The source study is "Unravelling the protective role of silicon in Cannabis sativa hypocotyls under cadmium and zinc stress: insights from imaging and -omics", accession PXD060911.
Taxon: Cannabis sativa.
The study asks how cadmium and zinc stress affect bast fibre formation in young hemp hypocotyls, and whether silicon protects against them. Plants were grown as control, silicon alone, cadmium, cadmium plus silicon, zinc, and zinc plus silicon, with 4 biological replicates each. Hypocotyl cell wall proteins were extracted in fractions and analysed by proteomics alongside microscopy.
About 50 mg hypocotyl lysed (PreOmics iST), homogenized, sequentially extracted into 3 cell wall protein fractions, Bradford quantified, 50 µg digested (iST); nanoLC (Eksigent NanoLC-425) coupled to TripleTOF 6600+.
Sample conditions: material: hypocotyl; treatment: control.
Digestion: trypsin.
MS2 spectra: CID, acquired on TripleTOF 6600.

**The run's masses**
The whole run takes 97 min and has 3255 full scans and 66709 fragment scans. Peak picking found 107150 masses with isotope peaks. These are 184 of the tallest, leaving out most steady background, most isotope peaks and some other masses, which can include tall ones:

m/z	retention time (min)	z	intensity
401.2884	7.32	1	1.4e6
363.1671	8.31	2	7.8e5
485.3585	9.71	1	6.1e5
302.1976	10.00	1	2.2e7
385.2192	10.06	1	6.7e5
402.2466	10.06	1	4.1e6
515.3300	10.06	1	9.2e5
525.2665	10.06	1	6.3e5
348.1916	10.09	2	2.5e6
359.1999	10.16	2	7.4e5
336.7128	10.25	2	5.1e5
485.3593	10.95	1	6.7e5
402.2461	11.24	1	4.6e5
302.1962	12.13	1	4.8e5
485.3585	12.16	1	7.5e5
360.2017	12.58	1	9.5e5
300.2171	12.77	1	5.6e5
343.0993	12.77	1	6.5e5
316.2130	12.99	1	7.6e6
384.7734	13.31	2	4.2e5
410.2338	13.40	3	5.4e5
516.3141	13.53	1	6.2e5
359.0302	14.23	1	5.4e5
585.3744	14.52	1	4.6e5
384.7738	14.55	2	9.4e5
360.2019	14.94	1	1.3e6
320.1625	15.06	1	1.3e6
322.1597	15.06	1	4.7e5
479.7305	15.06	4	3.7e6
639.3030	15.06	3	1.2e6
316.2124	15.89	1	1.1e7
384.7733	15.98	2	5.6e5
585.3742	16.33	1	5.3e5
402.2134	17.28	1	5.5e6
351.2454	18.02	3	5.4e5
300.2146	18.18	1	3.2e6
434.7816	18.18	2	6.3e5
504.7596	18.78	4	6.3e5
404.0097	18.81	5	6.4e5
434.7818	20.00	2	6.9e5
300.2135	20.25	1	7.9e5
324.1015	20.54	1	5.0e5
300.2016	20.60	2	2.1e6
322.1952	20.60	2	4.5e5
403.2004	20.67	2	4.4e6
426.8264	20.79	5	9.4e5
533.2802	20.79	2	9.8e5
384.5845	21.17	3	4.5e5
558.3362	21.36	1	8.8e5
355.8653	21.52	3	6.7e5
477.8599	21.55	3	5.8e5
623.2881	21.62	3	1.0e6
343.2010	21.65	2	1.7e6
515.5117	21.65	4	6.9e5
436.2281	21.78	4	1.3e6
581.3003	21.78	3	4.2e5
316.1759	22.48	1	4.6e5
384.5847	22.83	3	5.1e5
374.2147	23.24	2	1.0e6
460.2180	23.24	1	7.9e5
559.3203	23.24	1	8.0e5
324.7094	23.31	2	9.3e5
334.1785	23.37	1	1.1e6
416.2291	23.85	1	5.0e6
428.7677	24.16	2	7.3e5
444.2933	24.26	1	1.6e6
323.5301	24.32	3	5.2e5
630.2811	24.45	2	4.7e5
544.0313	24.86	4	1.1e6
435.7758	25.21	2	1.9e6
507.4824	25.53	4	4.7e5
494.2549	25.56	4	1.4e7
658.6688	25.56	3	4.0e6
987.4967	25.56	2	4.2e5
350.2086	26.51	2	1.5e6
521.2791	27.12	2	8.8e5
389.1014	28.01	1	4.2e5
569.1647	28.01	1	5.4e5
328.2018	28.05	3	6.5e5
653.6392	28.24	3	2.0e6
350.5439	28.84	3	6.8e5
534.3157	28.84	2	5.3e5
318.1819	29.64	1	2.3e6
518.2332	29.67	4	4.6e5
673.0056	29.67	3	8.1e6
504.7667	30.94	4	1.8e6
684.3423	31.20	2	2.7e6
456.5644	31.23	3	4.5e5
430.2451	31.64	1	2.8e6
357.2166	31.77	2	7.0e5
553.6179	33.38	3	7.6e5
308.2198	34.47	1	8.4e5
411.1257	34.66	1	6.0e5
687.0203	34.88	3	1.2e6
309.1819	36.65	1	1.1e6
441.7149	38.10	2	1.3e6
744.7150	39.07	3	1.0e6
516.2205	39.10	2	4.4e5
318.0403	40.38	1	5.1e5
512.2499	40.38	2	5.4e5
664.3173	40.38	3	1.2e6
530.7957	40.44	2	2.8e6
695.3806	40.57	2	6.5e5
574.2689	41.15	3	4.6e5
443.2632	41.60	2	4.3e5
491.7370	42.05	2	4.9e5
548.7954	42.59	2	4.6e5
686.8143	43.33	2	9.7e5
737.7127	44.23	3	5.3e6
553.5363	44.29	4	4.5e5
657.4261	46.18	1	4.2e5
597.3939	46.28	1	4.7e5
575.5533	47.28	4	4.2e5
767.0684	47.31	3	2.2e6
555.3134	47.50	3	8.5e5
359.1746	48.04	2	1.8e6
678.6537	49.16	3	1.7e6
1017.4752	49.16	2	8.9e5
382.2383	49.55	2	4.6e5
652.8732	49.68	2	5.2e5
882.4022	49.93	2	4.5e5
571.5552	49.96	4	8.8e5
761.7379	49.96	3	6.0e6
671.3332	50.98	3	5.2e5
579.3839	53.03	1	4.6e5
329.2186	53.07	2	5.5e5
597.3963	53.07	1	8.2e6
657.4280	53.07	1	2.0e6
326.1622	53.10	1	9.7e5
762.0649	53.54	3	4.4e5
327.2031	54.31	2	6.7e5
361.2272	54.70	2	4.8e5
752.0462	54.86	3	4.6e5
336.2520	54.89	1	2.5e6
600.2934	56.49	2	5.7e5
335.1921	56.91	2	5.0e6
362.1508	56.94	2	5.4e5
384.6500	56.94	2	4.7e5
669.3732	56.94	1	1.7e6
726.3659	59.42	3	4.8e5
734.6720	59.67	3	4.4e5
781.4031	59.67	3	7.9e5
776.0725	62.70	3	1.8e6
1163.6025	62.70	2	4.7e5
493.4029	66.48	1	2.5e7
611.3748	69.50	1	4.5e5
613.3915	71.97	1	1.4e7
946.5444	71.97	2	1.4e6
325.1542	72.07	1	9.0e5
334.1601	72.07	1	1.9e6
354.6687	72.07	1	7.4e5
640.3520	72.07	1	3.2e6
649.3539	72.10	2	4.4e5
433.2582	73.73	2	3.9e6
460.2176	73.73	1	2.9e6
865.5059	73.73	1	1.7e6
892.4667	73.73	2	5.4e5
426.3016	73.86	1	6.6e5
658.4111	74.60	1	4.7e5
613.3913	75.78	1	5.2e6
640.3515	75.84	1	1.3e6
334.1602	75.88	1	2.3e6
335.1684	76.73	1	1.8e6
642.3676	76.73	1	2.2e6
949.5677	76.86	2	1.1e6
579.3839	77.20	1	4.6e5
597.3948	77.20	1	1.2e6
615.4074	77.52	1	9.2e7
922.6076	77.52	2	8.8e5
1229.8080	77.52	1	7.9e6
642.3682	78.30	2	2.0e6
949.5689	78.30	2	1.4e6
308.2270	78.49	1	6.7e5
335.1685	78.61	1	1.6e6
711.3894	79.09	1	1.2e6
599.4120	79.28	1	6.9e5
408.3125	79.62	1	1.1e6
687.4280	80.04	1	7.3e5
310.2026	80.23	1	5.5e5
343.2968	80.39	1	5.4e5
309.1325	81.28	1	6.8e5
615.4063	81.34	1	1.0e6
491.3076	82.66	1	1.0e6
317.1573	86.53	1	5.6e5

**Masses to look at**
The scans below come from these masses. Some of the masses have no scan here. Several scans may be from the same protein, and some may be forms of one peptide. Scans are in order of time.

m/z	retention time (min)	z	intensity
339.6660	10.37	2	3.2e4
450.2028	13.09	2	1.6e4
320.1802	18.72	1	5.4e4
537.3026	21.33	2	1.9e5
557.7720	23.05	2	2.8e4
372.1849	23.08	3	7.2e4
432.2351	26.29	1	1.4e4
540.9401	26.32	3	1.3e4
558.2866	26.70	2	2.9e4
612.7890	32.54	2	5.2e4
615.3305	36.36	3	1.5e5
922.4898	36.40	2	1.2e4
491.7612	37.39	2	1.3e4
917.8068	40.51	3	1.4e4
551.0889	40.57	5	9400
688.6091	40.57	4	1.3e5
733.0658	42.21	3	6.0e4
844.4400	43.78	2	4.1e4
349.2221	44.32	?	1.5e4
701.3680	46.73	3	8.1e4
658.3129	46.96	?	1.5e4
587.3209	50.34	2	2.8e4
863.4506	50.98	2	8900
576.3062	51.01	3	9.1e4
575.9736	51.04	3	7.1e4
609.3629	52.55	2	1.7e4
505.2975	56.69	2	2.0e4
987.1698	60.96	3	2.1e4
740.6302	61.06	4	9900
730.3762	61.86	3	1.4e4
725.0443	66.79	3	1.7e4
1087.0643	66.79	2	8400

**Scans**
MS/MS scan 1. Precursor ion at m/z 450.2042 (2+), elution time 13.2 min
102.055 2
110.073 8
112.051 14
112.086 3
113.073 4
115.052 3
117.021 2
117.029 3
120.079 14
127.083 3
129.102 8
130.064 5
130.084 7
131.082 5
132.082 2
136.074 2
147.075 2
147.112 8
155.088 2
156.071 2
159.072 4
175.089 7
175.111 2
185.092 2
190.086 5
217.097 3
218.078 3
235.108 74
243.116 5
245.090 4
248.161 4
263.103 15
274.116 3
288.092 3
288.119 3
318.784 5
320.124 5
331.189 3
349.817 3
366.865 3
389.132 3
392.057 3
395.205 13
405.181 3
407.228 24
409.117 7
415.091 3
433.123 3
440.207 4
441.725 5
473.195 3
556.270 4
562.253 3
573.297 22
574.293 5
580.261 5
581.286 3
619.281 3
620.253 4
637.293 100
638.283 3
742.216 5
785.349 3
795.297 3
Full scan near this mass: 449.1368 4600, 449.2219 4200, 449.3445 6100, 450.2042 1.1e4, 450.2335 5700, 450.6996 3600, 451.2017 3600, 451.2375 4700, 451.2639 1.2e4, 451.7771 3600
Best candidate: DFGNAM[+15.9949]TK, 85%; else other, 15%
From: peroxidase (F8388_025831, A0A7J6F9L1)
Identified fragments:
120.079  F immonium
129.102  y1-18
130.084  y1-17
147.112  y1
235.108  a2
245.090  b2-18
248.161  y2
263.103  b2
320.124  b3
573.297  y6-64
619.281  y6-18
637.293  y6

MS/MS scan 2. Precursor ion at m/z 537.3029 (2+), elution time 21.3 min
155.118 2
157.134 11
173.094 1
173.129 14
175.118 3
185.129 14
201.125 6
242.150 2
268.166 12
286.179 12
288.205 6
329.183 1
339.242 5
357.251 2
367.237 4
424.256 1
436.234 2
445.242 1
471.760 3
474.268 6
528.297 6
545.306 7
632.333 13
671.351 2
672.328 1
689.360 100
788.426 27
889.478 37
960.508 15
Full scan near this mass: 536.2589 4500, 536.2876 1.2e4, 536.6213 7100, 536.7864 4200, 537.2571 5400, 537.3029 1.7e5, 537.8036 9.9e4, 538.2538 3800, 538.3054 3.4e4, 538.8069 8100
Best candidate: IATVGSAGEIR, 99%
From: peroxidase (F8388_025831, A0A7J6F9L1)
Identified fragments:
157.134  a2
173.094  AT internal
173.129  TV-28 internal
175.118  y1
185.129  b2
201.125  TV internal
268.166  b3-18
286.179  b3
288.205  y2
329.183  ATVG internal
367.237  b4-18
424.256  b5-18
436.234  y9-18(2+)
445.242  y9(2+)
471.760  y10-18(2+)
474.268  y4
528.297  p-18(2+)
545.306  y5
632.333  y6
671.351  y7-18
672.328  y7-17
689.360  y7
788.426  y8
889.478  y9
960.508  y10

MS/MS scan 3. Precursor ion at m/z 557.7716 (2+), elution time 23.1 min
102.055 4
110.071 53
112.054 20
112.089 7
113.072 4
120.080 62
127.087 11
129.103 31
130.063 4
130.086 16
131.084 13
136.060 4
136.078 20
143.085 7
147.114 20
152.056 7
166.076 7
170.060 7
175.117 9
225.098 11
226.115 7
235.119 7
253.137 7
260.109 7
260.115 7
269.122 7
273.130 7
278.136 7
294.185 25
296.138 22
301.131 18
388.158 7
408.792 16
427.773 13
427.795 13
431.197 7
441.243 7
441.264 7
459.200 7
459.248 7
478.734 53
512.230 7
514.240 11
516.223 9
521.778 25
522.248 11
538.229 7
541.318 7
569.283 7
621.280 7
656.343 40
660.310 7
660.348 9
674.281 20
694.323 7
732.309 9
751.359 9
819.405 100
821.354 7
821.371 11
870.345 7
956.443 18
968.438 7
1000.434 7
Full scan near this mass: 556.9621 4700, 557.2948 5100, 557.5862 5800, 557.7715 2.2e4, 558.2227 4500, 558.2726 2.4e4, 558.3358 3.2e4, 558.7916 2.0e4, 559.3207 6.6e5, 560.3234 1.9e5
Best candidate: ASHYSQFFK, 99%
From: Osmotin-like protein (LOC115720084, A0A803R531)
Identified fragments:
110.071  H immonium
120.080  F immonium
129.103  y1-18
130.086  y1-17
131.084  a2
136.078  Y immonium
147.114  y1
225.098  SH internal
294.185  y2
296.138  b3
301.131  HY internal
441.243  y3
459.200  b4
478.734  y7(2+)
516.223  HYSQ internal
522.248  y8(2+)
656.343  y5
674.281  b6
819.405  y6
821.354  b7
968.438  b8

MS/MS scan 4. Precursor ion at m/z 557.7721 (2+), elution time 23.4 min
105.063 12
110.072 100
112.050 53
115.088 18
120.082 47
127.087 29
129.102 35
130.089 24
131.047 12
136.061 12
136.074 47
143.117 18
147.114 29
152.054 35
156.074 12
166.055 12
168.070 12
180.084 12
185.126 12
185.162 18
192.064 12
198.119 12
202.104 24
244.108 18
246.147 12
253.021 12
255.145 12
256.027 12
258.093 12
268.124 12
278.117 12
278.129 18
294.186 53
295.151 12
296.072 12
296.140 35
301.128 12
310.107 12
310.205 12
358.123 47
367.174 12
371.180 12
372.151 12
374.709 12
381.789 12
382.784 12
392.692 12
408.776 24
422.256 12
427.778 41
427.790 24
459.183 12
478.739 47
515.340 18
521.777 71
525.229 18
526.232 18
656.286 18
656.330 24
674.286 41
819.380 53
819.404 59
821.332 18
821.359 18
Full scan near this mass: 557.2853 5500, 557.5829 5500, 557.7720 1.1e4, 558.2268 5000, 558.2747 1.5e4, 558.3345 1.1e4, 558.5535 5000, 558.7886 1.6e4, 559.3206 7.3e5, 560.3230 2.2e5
The same precursor as scan 3 and at about the same time. Shared peaks include that scan's b3, b6, b7, y1, y2, y5, y6 and y7(2+).
Best candidate: ASHYSQFFK, 98%
From: Osmotin-like protein (LOC115720084, A0A803R531)
Identified fragments:
110.072  H immonium
120.082  F immonium
129.102  y1-18
130.089  y1-17
136.074  Y immonium
147.114  y1
278.129  b3-18
294.186  y2
296.140  b3
478.739  y7(2+)
526.232  YSQF internal
656.286  b6-18
656.330  y5
674.286  b6
819.404  y6
821.359  b7

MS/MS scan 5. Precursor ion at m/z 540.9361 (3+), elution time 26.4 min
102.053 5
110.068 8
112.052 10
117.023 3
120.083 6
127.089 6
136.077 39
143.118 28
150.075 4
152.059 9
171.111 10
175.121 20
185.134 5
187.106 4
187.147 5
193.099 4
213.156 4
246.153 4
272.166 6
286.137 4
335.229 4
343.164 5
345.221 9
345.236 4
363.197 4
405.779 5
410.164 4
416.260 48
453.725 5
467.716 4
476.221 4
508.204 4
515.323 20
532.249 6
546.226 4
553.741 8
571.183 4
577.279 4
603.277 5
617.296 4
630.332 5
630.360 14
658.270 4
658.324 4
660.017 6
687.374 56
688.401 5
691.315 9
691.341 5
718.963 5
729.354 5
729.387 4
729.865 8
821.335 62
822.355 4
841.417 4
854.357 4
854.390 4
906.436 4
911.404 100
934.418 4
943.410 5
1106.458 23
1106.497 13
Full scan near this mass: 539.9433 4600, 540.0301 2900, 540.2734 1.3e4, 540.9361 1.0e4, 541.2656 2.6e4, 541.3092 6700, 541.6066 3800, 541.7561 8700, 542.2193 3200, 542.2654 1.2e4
Best candidate: YGEREGELGDVAVAR, 99%
From: Purple acid phosphatase (G4B88_019144, A0A7J6HM49)
Identified fragments:
102.053  E immonium
136.077  Y immonium
143.118  LG-28 internal
171.111  LG internal
175.121  y1
193.099  a2
246.153  y2
286.137  LGD internal
345.221  y3
416.260  y4
467.716  b8(2+)
515.323  y5
553.741  b10(2+)
603.277  b11(2+)
630.360  y6
687.374  y7
729.354  y14(2+)
821.335  b7
934.418  b8
1106.458  b10

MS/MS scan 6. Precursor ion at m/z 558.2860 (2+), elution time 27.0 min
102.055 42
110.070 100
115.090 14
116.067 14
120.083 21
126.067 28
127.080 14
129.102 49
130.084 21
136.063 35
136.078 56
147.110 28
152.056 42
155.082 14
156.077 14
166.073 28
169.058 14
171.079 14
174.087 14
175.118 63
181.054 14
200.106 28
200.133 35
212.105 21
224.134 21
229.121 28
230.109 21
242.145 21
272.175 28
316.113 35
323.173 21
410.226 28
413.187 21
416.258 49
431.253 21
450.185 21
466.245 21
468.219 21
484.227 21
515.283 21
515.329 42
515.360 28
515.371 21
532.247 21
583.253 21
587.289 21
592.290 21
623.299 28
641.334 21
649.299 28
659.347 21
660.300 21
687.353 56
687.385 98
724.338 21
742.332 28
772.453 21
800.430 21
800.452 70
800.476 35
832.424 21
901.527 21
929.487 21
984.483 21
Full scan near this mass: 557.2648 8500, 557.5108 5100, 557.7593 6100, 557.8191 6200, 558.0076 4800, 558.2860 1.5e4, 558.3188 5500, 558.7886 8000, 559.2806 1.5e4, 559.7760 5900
Compared with scan 5, the neutral mass is about 505.23 Da lighter. Recurring here: scan 5's y1, y4, y5 and y7. Moved by the same mass: scan 5's b7 to 316.113 (b3 here).
Best candidate: EGELGDVAVAR, 99%
From: Purple acid phosphatase (G4B88_019144, A0A7J6HM49)
Identified fragments:
102.055  a1
169.058  b2-18
175.118  y1
316.113  b3
416.258  y4
515.329  y5
687.385  y7
800.452  y8
929.487  y9

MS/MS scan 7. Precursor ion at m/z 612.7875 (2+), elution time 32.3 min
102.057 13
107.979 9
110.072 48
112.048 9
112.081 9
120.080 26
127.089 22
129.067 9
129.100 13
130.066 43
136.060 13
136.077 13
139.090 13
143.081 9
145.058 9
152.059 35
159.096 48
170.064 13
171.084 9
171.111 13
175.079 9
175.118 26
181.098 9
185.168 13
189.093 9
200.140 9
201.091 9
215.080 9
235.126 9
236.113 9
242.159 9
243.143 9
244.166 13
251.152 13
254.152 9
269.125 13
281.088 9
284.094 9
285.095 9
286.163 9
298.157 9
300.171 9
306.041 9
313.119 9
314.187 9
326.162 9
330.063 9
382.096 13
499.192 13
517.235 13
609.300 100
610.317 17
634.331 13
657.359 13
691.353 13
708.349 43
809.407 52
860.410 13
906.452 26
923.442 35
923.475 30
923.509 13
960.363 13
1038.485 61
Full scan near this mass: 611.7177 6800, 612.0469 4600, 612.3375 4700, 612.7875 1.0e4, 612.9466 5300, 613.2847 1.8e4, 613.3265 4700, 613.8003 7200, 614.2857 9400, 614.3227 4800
Best candidate: WDNTVAEYAR, 98%
From: SCP domain-containing protein (G4B88_006669, A0A7J6GGT1)
Identified fragments:
136.077  Y immonium
175.118  y1
499.192  b4-18
609.300  y5
691.353  y6-17
708.349  y6
809.407  y7
923.442  y8
1038.485  y9

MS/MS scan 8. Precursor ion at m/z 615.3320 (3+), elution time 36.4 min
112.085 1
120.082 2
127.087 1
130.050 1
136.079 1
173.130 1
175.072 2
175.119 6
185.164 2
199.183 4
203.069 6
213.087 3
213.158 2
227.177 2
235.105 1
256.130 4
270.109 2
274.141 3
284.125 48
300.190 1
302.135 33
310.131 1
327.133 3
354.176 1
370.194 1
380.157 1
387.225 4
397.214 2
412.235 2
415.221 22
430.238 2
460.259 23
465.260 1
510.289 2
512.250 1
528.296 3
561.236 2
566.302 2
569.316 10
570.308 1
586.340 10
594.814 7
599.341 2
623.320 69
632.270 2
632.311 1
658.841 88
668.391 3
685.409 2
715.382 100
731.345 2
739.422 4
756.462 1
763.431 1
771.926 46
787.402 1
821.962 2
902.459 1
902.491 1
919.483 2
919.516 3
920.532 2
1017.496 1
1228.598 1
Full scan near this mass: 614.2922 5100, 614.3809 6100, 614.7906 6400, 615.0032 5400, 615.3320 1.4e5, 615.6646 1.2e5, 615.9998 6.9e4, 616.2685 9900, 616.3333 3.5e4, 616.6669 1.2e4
Best candidate: DSVILAGGPDYAVPTGRR, 99%
From: peroxidase (F8388_025831, A0A7J6F9L1)
Identified fragments:
175.072  a2
175.119  y1
185.164  VI-28 internal
199.183  IL-28 internal
203.069  b2
213.087  PD internal
213.158  VI internal
227.177  IL internal
256.130  PTG internal
270.109  GPD internal
274.141  a3
284.125  b3-18
302.135  b3
327.133  GGPD internal
387.225  a4
397.214  b4-18
415.221  b4
460.259  y8(2+)
510.289  b5-18
528.296  b5
566.302  y10(2+)
569.316  y5-17
586.340  y5
594.814  y11(2+)
599.341  b6
623.320  y12(2+)
658.841  y13(2+)
668.391  y6-17
685.409  y6
715.382  y14(2+)
739.422  y7-17
756.462  y7
771.926  y15(2+)
902.491  y8-17
919.516  y8
1017.496  y9-17
1228.598  y12-17

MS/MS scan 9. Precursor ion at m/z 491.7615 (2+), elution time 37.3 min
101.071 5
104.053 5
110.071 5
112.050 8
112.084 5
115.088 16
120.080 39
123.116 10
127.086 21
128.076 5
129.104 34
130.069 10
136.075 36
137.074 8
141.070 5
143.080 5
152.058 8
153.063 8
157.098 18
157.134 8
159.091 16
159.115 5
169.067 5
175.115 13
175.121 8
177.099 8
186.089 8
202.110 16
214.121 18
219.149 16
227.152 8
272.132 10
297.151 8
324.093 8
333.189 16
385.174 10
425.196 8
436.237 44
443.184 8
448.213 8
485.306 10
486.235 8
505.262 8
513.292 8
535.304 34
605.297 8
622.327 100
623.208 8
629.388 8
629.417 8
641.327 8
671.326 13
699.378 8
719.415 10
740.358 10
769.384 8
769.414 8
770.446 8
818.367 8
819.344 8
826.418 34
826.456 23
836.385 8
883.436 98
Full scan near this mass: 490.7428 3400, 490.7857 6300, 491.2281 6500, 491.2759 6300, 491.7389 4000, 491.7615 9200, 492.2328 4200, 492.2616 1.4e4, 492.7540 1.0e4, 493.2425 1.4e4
Best candidate: VGGFSVFNR, 99%
From: FACT complex subunit (G4B88_005284, A0A7J6HB75)
Identified fragments:
120.080  F immonium
129.104  a2
157.098  b2
175.121  y1
214.121  b3
272.132  y2-17
436.237  y3
448.213  b5
535.304  y4
605.297  y5-17
622.327  y5
769.414  y6
826.418  y7
883.436  y8

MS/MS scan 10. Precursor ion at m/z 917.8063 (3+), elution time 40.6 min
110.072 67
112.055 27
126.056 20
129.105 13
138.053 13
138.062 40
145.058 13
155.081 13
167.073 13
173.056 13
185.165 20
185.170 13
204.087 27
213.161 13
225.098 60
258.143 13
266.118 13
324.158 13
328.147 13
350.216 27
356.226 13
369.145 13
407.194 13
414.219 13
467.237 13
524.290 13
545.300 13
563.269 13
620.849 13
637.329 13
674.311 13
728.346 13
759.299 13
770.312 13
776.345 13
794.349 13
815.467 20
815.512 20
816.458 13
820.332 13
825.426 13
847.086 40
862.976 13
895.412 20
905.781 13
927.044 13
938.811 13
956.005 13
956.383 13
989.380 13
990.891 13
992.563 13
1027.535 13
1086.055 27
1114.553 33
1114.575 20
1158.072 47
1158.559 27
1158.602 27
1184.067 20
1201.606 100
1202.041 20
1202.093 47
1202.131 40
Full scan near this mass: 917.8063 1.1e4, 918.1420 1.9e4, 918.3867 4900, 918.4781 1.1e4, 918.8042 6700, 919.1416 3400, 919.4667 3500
Best candidate: LVHSSGPYGENIAWGRPDLSGVNAVR, 90%
From: SCP domain-containing protein (G4B88_006669, A0A7J6GGT1)
Identified fragments:
110.072  H immonium
185.165  a2
213.161  b2
350.216  b3
524.290  b5
620.849  y12(2+)
815.467  y8
847.086  y24(3+)
862.976  y16(2+)
956.005  y18(2+)
1027.535  y10
1086.055  y20(2+)
1114.553  y21(2+)
1158.072  y22(2+)
1201.606  y23(2+)

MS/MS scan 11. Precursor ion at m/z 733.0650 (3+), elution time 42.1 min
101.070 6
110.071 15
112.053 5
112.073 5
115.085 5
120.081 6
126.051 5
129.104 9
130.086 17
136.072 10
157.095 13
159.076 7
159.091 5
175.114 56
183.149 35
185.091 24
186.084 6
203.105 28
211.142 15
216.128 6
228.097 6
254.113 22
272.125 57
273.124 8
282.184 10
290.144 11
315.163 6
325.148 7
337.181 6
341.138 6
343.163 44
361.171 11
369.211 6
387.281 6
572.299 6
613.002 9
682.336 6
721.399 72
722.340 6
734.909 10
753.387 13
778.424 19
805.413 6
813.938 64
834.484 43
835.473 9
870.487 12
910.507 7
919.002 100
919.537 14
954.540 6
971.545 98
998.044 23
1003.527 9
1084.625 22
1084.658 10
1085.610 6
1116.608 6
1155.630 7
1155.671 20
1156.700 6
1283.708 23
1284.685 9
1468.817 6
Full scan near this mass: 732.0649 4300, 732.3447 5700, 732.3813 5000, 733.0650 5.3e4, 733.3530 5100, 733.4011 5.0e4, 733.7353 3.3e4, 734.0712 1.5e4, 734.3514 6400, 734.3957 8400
Best candidate: TTSAPIASGQQALHIGNYIVR, 99%
From: Peptidase A1 domain-containing protein (F8388_015860, A0A7J6FVU1)
Identified fragments:
101.070  Q immonium
110.071  H immonium
159.076  SA internal
185.091  b2-18
203.105  b2
272.125  b3-18
282.184  API internal
343.163  b4-18
361.171  b4
721.399  y6
734.909  y13(2+)
778.424  y14(2+)
805.413  y15-17(2+)
813.938  y15(2+)
834.484  y7
870.487  y16(2+)
910.507  y17-17(2+)
919.002  y17(2+)
954.540  y18(2+)
971.545  y8
998.044  y19(2+)
1003.527  b20-17(2+)
1084.625  y9
1155.671  y10
1283.708  y11
1468.817  y13

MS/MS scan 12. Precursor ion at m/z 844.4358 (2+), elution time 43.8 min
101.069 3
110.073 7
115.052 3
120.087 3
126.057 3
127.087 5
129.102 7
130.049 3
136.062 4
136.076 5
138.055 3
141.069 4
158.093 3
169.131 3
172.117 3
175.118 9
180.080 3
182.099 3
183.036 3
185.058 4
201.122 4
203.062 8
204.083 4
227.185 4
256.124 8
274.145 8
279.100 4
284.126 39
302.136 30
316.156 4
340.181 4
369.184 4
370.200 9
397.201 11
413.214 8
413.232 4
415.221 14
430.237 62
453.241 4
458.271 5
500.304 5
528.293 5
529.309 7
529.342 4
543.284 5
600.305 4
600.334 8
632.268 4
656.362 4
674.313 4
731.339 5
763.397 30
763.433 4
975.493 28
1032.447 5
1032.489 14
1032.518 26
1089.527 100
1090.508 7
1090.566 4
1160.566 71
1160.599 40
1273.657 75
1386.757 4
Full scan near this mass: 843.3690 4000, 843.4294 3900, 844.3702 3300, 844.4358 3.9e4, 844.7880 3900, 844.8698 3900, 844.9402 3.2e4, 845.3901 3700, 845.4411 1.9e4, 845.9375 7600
Against scan 8, this peptide measures about 156.12 Da lighter. Recurring here: that scan's b3, b4, b5 and y1. Shifted by that mass: that scan's y8 to 763.397 (y7 here).
Best candidate: DSVILAGGPDYAVPTGR, 99%
From: peroxidase (F8388_025831, A0A7J6F9L1)
Identified fragments:
115.052  GG internal
136.076  Y immonium
158.093  y1-17
175.118  y1
185.058  b2-18
274.145  a3
279.100  DY internal
284.126  b3-18
302.136  b3
316.156  y3-17
397.201  b4-18
413.214  y4-17
415.221  b4
430.237  y4
528.293  b5
529.309  y5
656.362  b7
763.397  y7
975.493  y9
1032.518  y10
1089.527  y11
1160.566  y12
1273.657  y13
1386.757  y14

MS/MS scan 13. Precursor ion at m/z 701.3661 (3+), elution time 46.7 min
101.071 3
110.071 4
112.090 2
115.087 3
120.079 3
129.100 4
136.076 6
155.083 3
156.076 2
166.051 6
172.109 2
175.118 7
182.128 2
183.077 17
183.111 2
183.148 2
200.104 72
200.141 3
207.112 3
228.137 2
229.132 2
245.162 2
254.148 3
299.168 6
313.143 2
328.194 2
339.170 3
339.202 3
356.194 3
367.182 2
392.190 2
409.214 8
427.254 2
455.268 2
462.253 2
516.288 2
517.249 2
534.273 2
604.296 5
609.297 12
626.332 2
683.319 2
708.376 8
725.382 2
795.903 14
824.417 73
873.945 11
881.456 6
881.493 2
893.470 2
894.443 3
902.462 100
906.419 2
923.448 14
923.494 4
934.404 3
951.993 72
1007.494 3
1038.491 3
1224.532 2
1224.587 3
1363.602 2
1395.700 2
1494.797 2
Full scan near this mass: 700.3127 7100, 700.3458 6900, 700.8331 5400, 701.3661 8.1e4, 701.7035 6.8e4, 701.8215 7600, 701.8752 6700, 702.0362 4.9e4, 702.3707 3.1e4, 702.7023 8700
Compared with scan 7, the neutral mass is about 877.52 Da heavier. Recurring here: scan 7's y1, y5, y8 and y9.
Best candidate: AQVGVGPIRWDNTVAEYAR, 99%
From: a variant or close relative of SCP domain-containing protein (G4B88_006669, A0A7J6GGT1)
Identified fragments:
101.071  Q immonium
136.076  Y immonium
155.083  GP internal
172.109  a2
175.118  y1
183.077  b2-17
200.104  b2
229.132  y2-17
254.148  VGP internal
299.168  b3
339.170  b4-17
356.194  b4
392.190  y3-17
409.214  y3
455.268  b5
609.297  y5
708.376  y6
795.903  y13(2+)
824.417  y14(2+)
873.945  y15(2+)
893.470  y16-18(2+)
902.462  y16(2+)
906.419  y8-17
923.448  y8
951.993  y17(2+)
1007.494  y18-17(2+)
1038.491  y9
1224.587  y10

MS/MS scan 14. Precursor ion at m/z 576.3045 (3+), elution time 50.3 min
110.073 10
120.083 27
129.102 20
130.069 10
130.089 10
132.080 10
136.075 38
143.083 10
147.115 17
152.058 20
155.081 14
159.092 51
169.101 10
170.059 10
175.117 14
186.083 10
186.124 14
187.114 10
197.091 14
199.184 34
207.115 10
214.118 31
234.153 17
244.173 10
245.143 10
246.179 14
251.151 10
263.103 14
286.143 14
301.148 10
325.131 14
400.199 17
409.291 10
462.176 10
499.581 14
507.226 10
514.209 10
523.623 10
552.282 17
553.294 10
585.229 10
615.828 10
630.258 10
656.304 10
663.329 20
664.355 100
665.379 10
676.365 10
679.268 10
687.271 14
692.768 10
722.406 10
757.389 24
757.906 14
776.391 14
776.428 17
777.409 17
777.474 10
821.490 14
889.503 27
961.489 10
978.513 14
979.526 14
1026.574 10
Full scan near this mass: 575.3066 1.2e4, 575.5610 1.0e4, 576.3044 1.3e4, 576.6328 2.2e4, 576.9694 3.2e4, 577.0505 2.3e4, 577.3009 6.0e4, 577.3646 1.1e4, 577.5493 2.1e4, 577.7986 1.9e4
Best candidate: VNWPGFHLIGVSDASK, 98%
From: Pectinesterase (LOC115706869, A0A803NTI1)
Identified fragments:
110.073  H immonium
120.083  F immonium
129.102  y1-18
147.115  y1
159.092  W immonium
186.124  a2
197.091  b2-17
214.118  b2
400.199  b3
615.828  y12(2+)
663.329  y7
664.355  y13(2+)
665.379  PGFHLI internal
757.389  y14(2+)
776.428  y8
889.503  y9
1026.574  y10

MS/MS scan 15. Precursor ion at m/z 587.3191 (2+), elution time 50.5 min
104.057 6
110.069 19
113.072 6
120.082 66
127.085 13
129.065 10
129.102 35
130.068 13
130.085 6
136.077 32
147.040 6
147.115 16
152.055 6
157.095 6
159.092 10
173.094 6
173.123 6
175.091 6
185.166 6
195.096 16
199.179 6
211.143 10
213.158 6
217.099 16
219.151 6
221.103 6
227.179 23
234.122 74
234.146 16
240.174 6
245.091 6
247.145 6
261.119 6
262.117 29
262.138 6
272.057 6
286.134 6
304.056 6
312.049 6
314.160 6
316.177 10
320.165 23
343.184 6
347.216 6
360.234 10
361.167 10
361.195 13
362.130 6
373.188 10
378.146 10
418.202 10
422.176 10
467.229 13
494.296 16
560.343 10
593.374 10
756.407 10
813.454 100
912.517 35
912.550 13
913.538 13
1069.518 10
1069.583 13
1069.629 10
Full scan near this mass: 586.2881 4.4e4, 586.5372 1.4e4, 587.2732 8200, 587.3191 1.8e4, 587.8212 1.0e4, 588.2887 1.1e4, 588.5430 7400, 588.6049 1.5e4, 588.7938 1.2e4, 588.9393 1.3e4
Best candidate: NFVGYVFLSK, 95%
From: Purple acid phosphatase (G4B88_019144, A0A7J6HM49)
Identified fragments:
120.082  F immonium
129.102  y1-18
130.085  y1-17
136.077  Y immonium
147.115  y1
219.151  FV-28 internal
234.122  a2
234.146  y2
245.091  b2-17
247.145  FV internal
262.117  b2
418.202  b4
467.229  FVGY internal
494.296  y4
593.374  y5
813.454  y7
912.517  y8

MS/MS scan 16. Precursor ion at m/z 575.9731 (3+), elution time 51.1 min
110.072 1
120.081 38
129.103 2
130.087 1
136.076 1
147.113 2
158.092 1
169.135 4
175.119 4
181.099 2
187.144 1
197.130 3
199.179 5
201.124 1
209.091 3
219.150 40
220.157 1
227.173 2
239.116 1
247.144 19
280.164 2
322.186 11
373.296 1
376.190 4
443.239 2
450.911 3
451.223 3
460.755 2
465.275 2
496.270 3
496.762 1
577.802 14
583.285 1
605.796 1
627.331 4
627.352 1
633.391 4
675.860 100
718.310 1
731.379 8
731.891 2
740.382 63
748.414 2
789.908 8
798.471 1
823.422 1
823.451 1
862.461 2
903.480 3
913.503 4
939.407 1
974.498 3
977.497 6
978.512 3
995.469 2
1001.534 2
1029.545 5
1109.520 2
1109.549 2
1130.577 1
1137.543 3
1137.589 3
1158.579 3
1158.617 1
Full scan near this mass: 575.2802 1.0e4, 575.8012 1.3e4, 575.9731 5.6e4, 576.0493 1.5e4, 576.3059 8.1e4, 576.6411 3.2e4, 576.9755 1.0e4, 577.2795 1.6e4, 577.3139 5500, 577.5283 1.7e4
Best candidate: FVEPVYAAIREEFR, 99%
From: Peptidase A1 domain-containing protein (F8388_015860, A0A7J6FVU1)
Identified fragments:
120.081  F immonium
136.076  Y immonium
158.092  y1-17
175.119  y1
197.130  PV internal
219.150  a2
247.144  b2
322.186  y2
376.190  b3
450.911  y11(3+)
451.223  y3
460.755  y7(2+)
496.270  y8(2+)
577.802  y9(2+)
627.331  y10(2+)
675.860  y11(2+)
731.379  y12-18(2+)
740.382  y12(2+)
789.908  y13(2+)
903.480  y7-17
974.498  y8-17
1137.589  y9-17

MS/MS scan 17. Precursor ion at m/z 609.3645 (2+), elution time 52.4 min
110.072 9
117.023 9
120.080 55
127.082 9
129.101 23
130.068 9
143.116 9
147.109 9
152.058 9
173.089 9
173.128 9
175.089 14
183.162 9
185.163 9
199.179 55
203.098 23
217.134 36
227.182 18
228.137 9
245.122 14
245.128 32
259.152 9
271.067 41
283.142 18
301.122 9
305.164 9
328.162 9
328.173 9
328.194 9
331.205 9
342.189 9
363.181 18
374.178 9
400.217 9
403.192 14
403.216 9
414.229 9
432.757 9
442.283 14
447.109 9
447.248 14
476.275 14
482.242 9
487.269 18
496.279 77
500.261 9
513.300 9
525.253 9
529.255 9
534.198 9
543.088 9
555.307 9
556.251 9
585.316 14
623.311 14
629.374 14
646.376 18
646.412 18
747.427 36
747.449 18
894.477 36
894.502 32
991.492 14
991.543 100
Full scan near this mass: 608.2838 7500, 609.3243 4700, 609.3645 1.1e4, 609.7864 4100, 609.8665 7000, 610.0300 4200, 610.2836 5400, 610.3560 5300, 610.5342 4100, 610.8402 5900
Best candidate: LIPFTGILSEK, 98%
From: Pectin acetylesterase (F8388_009799, A0A7J6H325)
Identified fragments:
120.080  F immonium
129.101  y1-18
199.179  a2
363.181  y3
476.275  y4
487.269  y9-18(2+)
496.279  y9(2+)
629.374  b6
646.376  y6
747.427  y7
894.502  y8
991.543  y9

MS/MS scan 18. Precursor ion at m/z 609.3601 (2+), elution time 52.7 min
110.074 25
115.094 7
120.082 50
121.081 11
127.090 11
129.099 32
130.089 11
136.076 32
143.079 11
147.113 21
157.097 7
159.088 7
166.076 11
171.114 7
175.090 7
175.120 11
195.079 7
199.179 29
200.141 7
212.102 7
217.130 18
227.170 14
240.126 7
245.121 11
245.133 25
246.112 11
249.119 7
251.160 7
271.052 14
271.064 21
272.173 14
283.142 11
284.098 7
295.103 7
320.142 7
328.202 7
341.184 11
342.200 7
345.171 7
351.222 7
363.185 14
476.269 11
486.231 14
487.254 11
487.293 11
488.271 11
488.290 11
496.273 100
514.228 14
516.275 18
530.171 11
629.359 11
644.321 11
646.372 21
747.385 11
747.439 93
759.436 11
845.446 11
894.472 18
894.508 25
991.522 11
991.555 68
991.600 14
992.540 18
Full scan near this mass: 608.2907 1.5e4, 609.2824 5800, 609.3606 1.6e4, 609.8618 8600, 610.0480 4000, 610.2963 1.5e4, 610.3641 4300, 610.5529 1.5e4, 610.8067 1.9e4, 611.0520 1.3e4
The same precursor as scan 17 and at about the same time. Shared peaks include that scan's b6, y3, y4, y6, y7, y8, y9 and y9(2+).
Best candidate: LIPFTGILSEK, 98%
From: Pectin acetylesterase (F8388_009799, A0A7J6H325)
Identified fragments:
120.082  F immonium
147.113  y1
199.179  a2
345.171  y3-18
363.185  y3
476.269  y4
496.273  y9(2+)
629.359  b6
646.372  y6
747.439  y7
894.508  y8
991.555  y9

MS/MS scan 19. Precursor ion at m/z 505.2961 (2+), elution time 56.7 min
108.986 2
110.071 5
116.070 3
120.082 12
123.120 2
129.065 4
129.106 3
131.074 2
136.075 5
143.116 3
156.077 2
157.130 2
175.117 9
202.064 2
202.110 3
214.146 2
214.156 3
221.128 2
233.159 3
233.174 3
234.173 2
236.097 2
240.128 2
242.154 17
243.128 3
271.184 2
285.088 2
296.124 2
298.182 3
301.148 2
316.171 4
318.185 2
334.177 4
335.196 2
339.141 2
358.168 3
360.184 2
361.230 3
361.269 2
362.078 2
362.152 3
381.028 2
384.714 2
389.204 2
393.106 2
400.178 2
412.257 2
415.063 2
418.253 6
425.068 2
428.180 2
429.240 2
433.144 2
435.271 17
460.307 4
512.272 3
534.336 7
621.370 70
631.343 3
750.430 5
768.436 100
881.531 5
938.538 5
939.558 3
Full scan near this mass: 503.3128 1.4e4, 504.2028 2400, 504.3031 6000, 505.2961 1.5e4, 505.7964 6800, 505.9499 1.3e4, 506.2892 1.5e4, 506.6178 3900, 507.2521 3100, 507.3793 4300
Best candidate: AGIFSVFIR, 99%
From: FACT complex subunit (G4B88_005284, A0A7J6HB75)
Identified fragments:
120.082  F immonium
129.065  b2
175.117  y1
214.156  a3
242.154  b3
334.177  FSV internal
418.253  y3-17
435.271  y3
534.336  y4
621.370  y5
750.430  y6-18
768.436  y6
881.531  y7
938.538  y8

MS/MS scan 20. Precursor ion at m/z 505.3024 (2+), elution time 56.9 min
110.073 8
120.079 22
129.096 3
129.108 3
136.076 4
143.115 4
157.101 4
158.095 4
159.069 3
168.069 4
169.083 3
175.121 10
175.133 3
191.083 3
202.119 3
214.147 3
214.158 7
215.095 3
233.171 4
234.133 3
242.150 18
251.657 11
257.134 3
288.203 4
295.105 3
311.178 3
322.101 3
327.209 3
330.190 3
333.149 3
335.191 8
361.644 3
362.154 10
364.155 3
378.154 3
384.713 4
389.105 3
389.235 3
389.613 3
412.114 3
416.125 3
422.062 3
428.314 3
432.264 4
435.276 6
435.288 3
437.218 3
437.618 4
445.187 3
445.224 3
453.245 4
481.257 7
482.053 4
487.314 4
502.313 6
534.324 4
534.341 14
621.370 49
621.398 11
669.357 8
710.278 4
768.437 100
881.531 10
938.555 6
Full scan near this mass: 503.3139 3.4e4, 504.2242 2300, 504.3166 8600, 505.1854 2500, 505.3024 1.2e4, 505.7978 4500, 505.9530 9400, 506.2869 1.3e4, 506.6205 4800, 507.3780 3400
The same precursor as scan 19 and at about the same time. Shared peaks include that scan's b3, y1, y3, y4, y5, y6, y7 and y8.
Best candidate: AGIFSVFIR, 99%
From: FACT complex subunit (G4B88_005284, A0A7J6HB75)
Identified fragments:
120.079  F immonium
158.095  y1-17
175.121  y1
214.158  a3
242.150  b3
288.203  y2
432.264  y7-18(2+)
435.276  y3
534.341  y4
621.370  y5
768.437  y6
881.531  y7
938.555  y8

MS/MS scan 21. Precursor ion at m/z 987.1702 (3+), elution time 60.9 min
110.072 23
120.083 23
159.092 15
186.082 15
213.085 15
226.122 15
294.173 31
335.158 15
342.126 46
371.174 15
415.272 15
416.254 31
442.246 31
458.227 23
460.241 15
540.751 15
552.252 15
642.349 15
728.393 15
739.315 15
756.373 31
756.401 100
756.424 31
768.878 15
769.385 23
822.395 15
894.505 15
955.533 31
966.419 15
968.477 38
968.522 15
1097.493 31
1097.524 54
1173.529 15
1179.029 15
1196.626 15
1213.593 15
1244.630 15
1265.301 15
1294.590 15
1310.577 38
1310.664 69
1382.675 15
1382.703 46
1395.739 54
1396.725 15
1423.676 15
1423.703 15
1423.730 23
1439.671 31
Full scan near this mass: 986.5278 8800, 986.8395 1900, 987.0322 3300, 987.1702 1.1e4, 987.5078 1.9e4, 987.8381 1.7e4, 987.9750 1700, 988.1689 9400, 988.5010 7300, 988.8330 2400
Best candidate: RDGLISNPDEVNLPGPDQSITSAFAAFK, 90%
From: peroxidase (F8388_025831, A0A7J6F9L1)
Identified fragments:
120.083  F immonium
442.246  b4
540.751  b10-17(2+)
642.349  b6
756.401  b7
768.878  y15(2+)
769.385  y15(2+) 13C
955.533  y9
968.477  b9
1097.524  b10
1382.703  y13
1423.730  b13

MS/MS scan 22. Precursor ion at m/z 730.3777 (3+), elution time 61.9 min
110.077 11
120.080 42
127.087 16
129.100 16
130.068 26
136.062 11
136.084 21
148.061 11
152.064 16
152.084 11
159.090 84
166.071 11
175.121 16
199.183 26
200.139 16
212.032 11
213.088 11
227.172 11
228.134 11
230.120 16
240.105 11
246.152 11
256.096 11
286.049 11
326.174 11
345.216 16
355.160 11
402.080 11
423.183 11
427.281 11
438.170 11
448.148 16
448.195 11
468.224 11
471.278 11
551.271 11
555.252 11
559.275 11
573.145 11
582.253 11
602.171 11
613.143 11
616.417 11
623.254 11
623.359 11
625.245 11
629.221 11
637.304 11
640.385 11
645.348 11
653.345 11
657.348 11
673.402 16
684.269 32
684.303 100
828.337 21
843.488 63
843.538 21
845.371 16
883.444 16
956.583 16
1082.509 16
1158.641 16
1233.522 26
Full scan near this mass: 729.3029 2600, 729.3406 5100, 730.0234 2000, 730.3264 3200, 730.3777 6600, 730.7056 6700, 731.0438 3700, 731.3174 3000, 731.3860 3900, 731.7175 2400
Best candidate: IIGNM[+15.9949]GDQWSDLLGTNIGLR, 90%
From: Acid phosphatase (F8388_023985, A0A7J6EUM8)
Identified fragments:
159.090  W immonium
175.121  y1
199.183  a2
227.172  b2
345.216  y3
448.148  M[+15.9949]GDQ internal
673.402  y6
828.337  b8-17
843.488  y8
845.371  b8
956.583  y9
1158.641  y11
1233.522  b11

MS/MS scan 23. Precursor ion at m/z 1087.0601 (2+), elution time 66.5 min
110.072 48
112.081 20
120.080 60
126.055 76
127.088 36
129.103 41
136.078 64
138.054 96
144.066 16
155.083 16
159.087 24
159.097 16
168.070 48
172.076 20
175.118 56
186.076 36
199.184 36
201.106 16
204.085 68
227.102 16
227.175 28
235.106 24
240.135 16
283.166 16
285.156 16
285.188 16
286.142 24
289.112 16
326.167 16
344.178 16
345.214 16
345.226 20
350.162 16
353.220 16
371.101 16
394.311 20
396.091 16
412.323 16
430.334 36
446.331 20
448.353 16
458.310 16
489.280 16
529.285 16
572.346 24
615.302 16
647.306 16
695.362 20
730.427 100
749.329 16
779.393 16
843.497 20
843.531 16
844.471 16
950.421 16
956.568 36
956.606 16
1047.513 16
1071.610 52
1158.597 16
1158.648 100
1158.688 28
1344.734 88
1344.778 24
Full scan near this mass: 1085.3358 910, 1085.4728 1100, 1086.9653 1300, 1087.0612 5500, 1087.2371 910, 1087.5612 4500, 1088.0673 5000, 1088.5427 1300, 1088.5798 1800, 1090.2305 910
Against scan 22, the neutral mass is about 16.01 Da lighter. The peaks in common include scan 22's b2, y1, y3, y8 and y11.
Best candidate: IIGNMGDQWSDLLGTNIGLR, 99%
From: Acid phosphatase (F8388_023985, A0A7J6EUM8)
Identified fragments:
175.118  y1
199.184  a2
227.175  b2
285.156  IGN internal
345.226  y3
458.310  y4
529.285  b5
572.346  y5
730.427  y7
843.497  y8
956.606  y9
1071.610  y10
1158.648  y11
1344.734  y12

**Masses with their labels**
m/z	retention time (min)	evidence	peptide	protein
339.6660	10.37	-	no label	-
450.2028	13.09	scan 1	DFGNAM[+15.9949]TK	peroxidase (A0A7J6F9L1)
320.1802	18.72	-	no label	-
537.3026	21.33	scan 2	IATVGSAGEIR	peroxidase (A0A7J6F9L1)
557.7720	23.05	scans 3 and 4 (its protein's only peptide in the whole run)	ASHYSQFFK	Osmotin-like protein (A0A803R531) (rests on one peptide)
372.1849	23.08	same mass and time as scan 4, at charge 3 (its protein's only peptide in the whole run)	ASHYSQFFK	Osmotin-like protein (A0A803R531) (rests on one peptide)
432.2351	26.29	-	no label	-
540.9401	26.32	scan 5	YGEREGELGDVAVAR	Purple acid phosphatase (A0A7J6HM49)
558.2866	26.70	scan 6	EGELGDVAVAR	Purple acid phosphatase (A0A7J6HM49)
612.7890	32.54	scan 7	WDNTVAEYAR	SCP domain-containing protein (A0A7J6GGT1)
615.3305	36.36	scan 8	DSVILAGGPDYAVPTGRR	peroxidase (A0A7J6F9L1)
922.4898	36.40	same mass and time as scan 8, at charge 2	DSVILAGGPDYAVPTGRR	peroxidase (A0A7J6F9L1)
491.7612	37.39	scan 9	VGGFSVFNR	FACT complex subunit (A0A7J6HB75)
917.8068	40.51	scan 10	LVHSSGPYGENIAWGRPDLSGVNAVR	SCP domain-containing protein (A0A7J6GGT1)
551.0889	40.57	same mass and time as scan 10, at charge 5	LVHSSGPYGENIAWGRPDLSGVNAVR	SCP domain-containing protein (A0A7J6GGT1)
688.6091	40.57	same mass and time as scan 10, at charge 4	LVHSSGPYGENIAWGRPDLSGVNAVR	SCP domain-containing protein (A0A7J6GGT1)
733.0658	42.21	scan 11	TTSAPIASGQQALHIGNYIVR	Peptidase A1 domain-containing protein (A0A7J6FVU1)
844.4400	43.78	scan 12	DSVILAGGPDYAVPTGR	peroxidase (A0A7J6F9L1)
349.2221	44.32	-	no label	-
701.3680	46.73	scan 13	AQVGVGPIRWDNTVAEYAR	a variant or close relative of SCP domain-containing protein (A0A7J6GGT1)
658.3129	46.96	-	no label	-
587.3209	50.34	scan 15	NFVGYVFLSK	Purple acid phosphatase (A0A7J6HM49)
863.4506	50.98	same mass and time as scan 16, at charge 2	FVEPVYAAIREEFR	Peptidase A1 domain-containing protein (A0A7J6FVU1)
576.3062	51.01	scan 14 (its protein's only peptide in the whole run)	VNWPGFHLIGVSDASK	Pectinesterase (A0A803NTI1) (rests on one peptide)
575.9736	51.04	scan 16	FVEPVYAAIREEFR	Peptidase A1 domain-containing protein (A0A7J6FVU1)
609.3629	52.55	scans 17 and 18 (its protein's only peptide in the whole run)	LIPFTGILSEK	Pectin acetylesterase (A0A7J6H325) (rests on one peptide)
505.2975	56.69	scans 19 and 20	AGIFSVFIR	FACT complex subunit (A0A7J6HB75)
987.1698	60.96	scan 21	RDGLISNPDEVNLPGPDQSITSAFAAFK	peroxidase (A0A7J6F9L1)
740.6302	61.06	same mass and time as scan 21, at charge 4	RDGLISNPDEVNLPGPDQSITSAFAAFK	peroxidase (A0A7J6F9L1)
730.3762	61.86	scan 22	IIGNM[+15.9949]GDQWSDLLGTNIGLR	Acid phosphatase (A0A7J6EUM8)
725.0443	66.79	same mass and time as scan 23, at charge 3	IIGNMGDQWSDLLGTNIGLR	Acid phosphatase (A0A7J6EUM8)
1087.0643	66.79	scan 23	IIGNMGDQWSDLLGTNIGLR	Acid phosphatase (A0A7J6EUM8)

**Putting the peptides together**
- Scans 1, 2, 8, 12 and 21: 5 peptides of peroxidase (F8388_025831, A0A7J6F9L1). These scans cover residues 59-103, 220-227 and 231-241 of its 665 residues.
- Scans 5, 6 and 15: 3 peptides of Purple acid phosphatase (G4B88_019144, A0A7J6HM49). These scans cover residues 79-88 and 185-199 of its 672 residues.
- Scans 7, 10 and 13: 3 peptides of SCP domain-containing protein (G4B88_006669, A0A7J6GGT1) or of its close relatives.
- Scans 9, 19 and 20: 2 peptides of FACT complex subunit (G4B88_005284, A0A7J6HB75). These scans cover residues 99-107 and 2936-2944 of its 3155 residues.
- Scans 11 and 16: 2 peptides of Peptidase A1 domain-containing protein (F8388_015860, A0A7J6FVU1). These scans cover residues 86-106 and 333-346 of its 445 residues.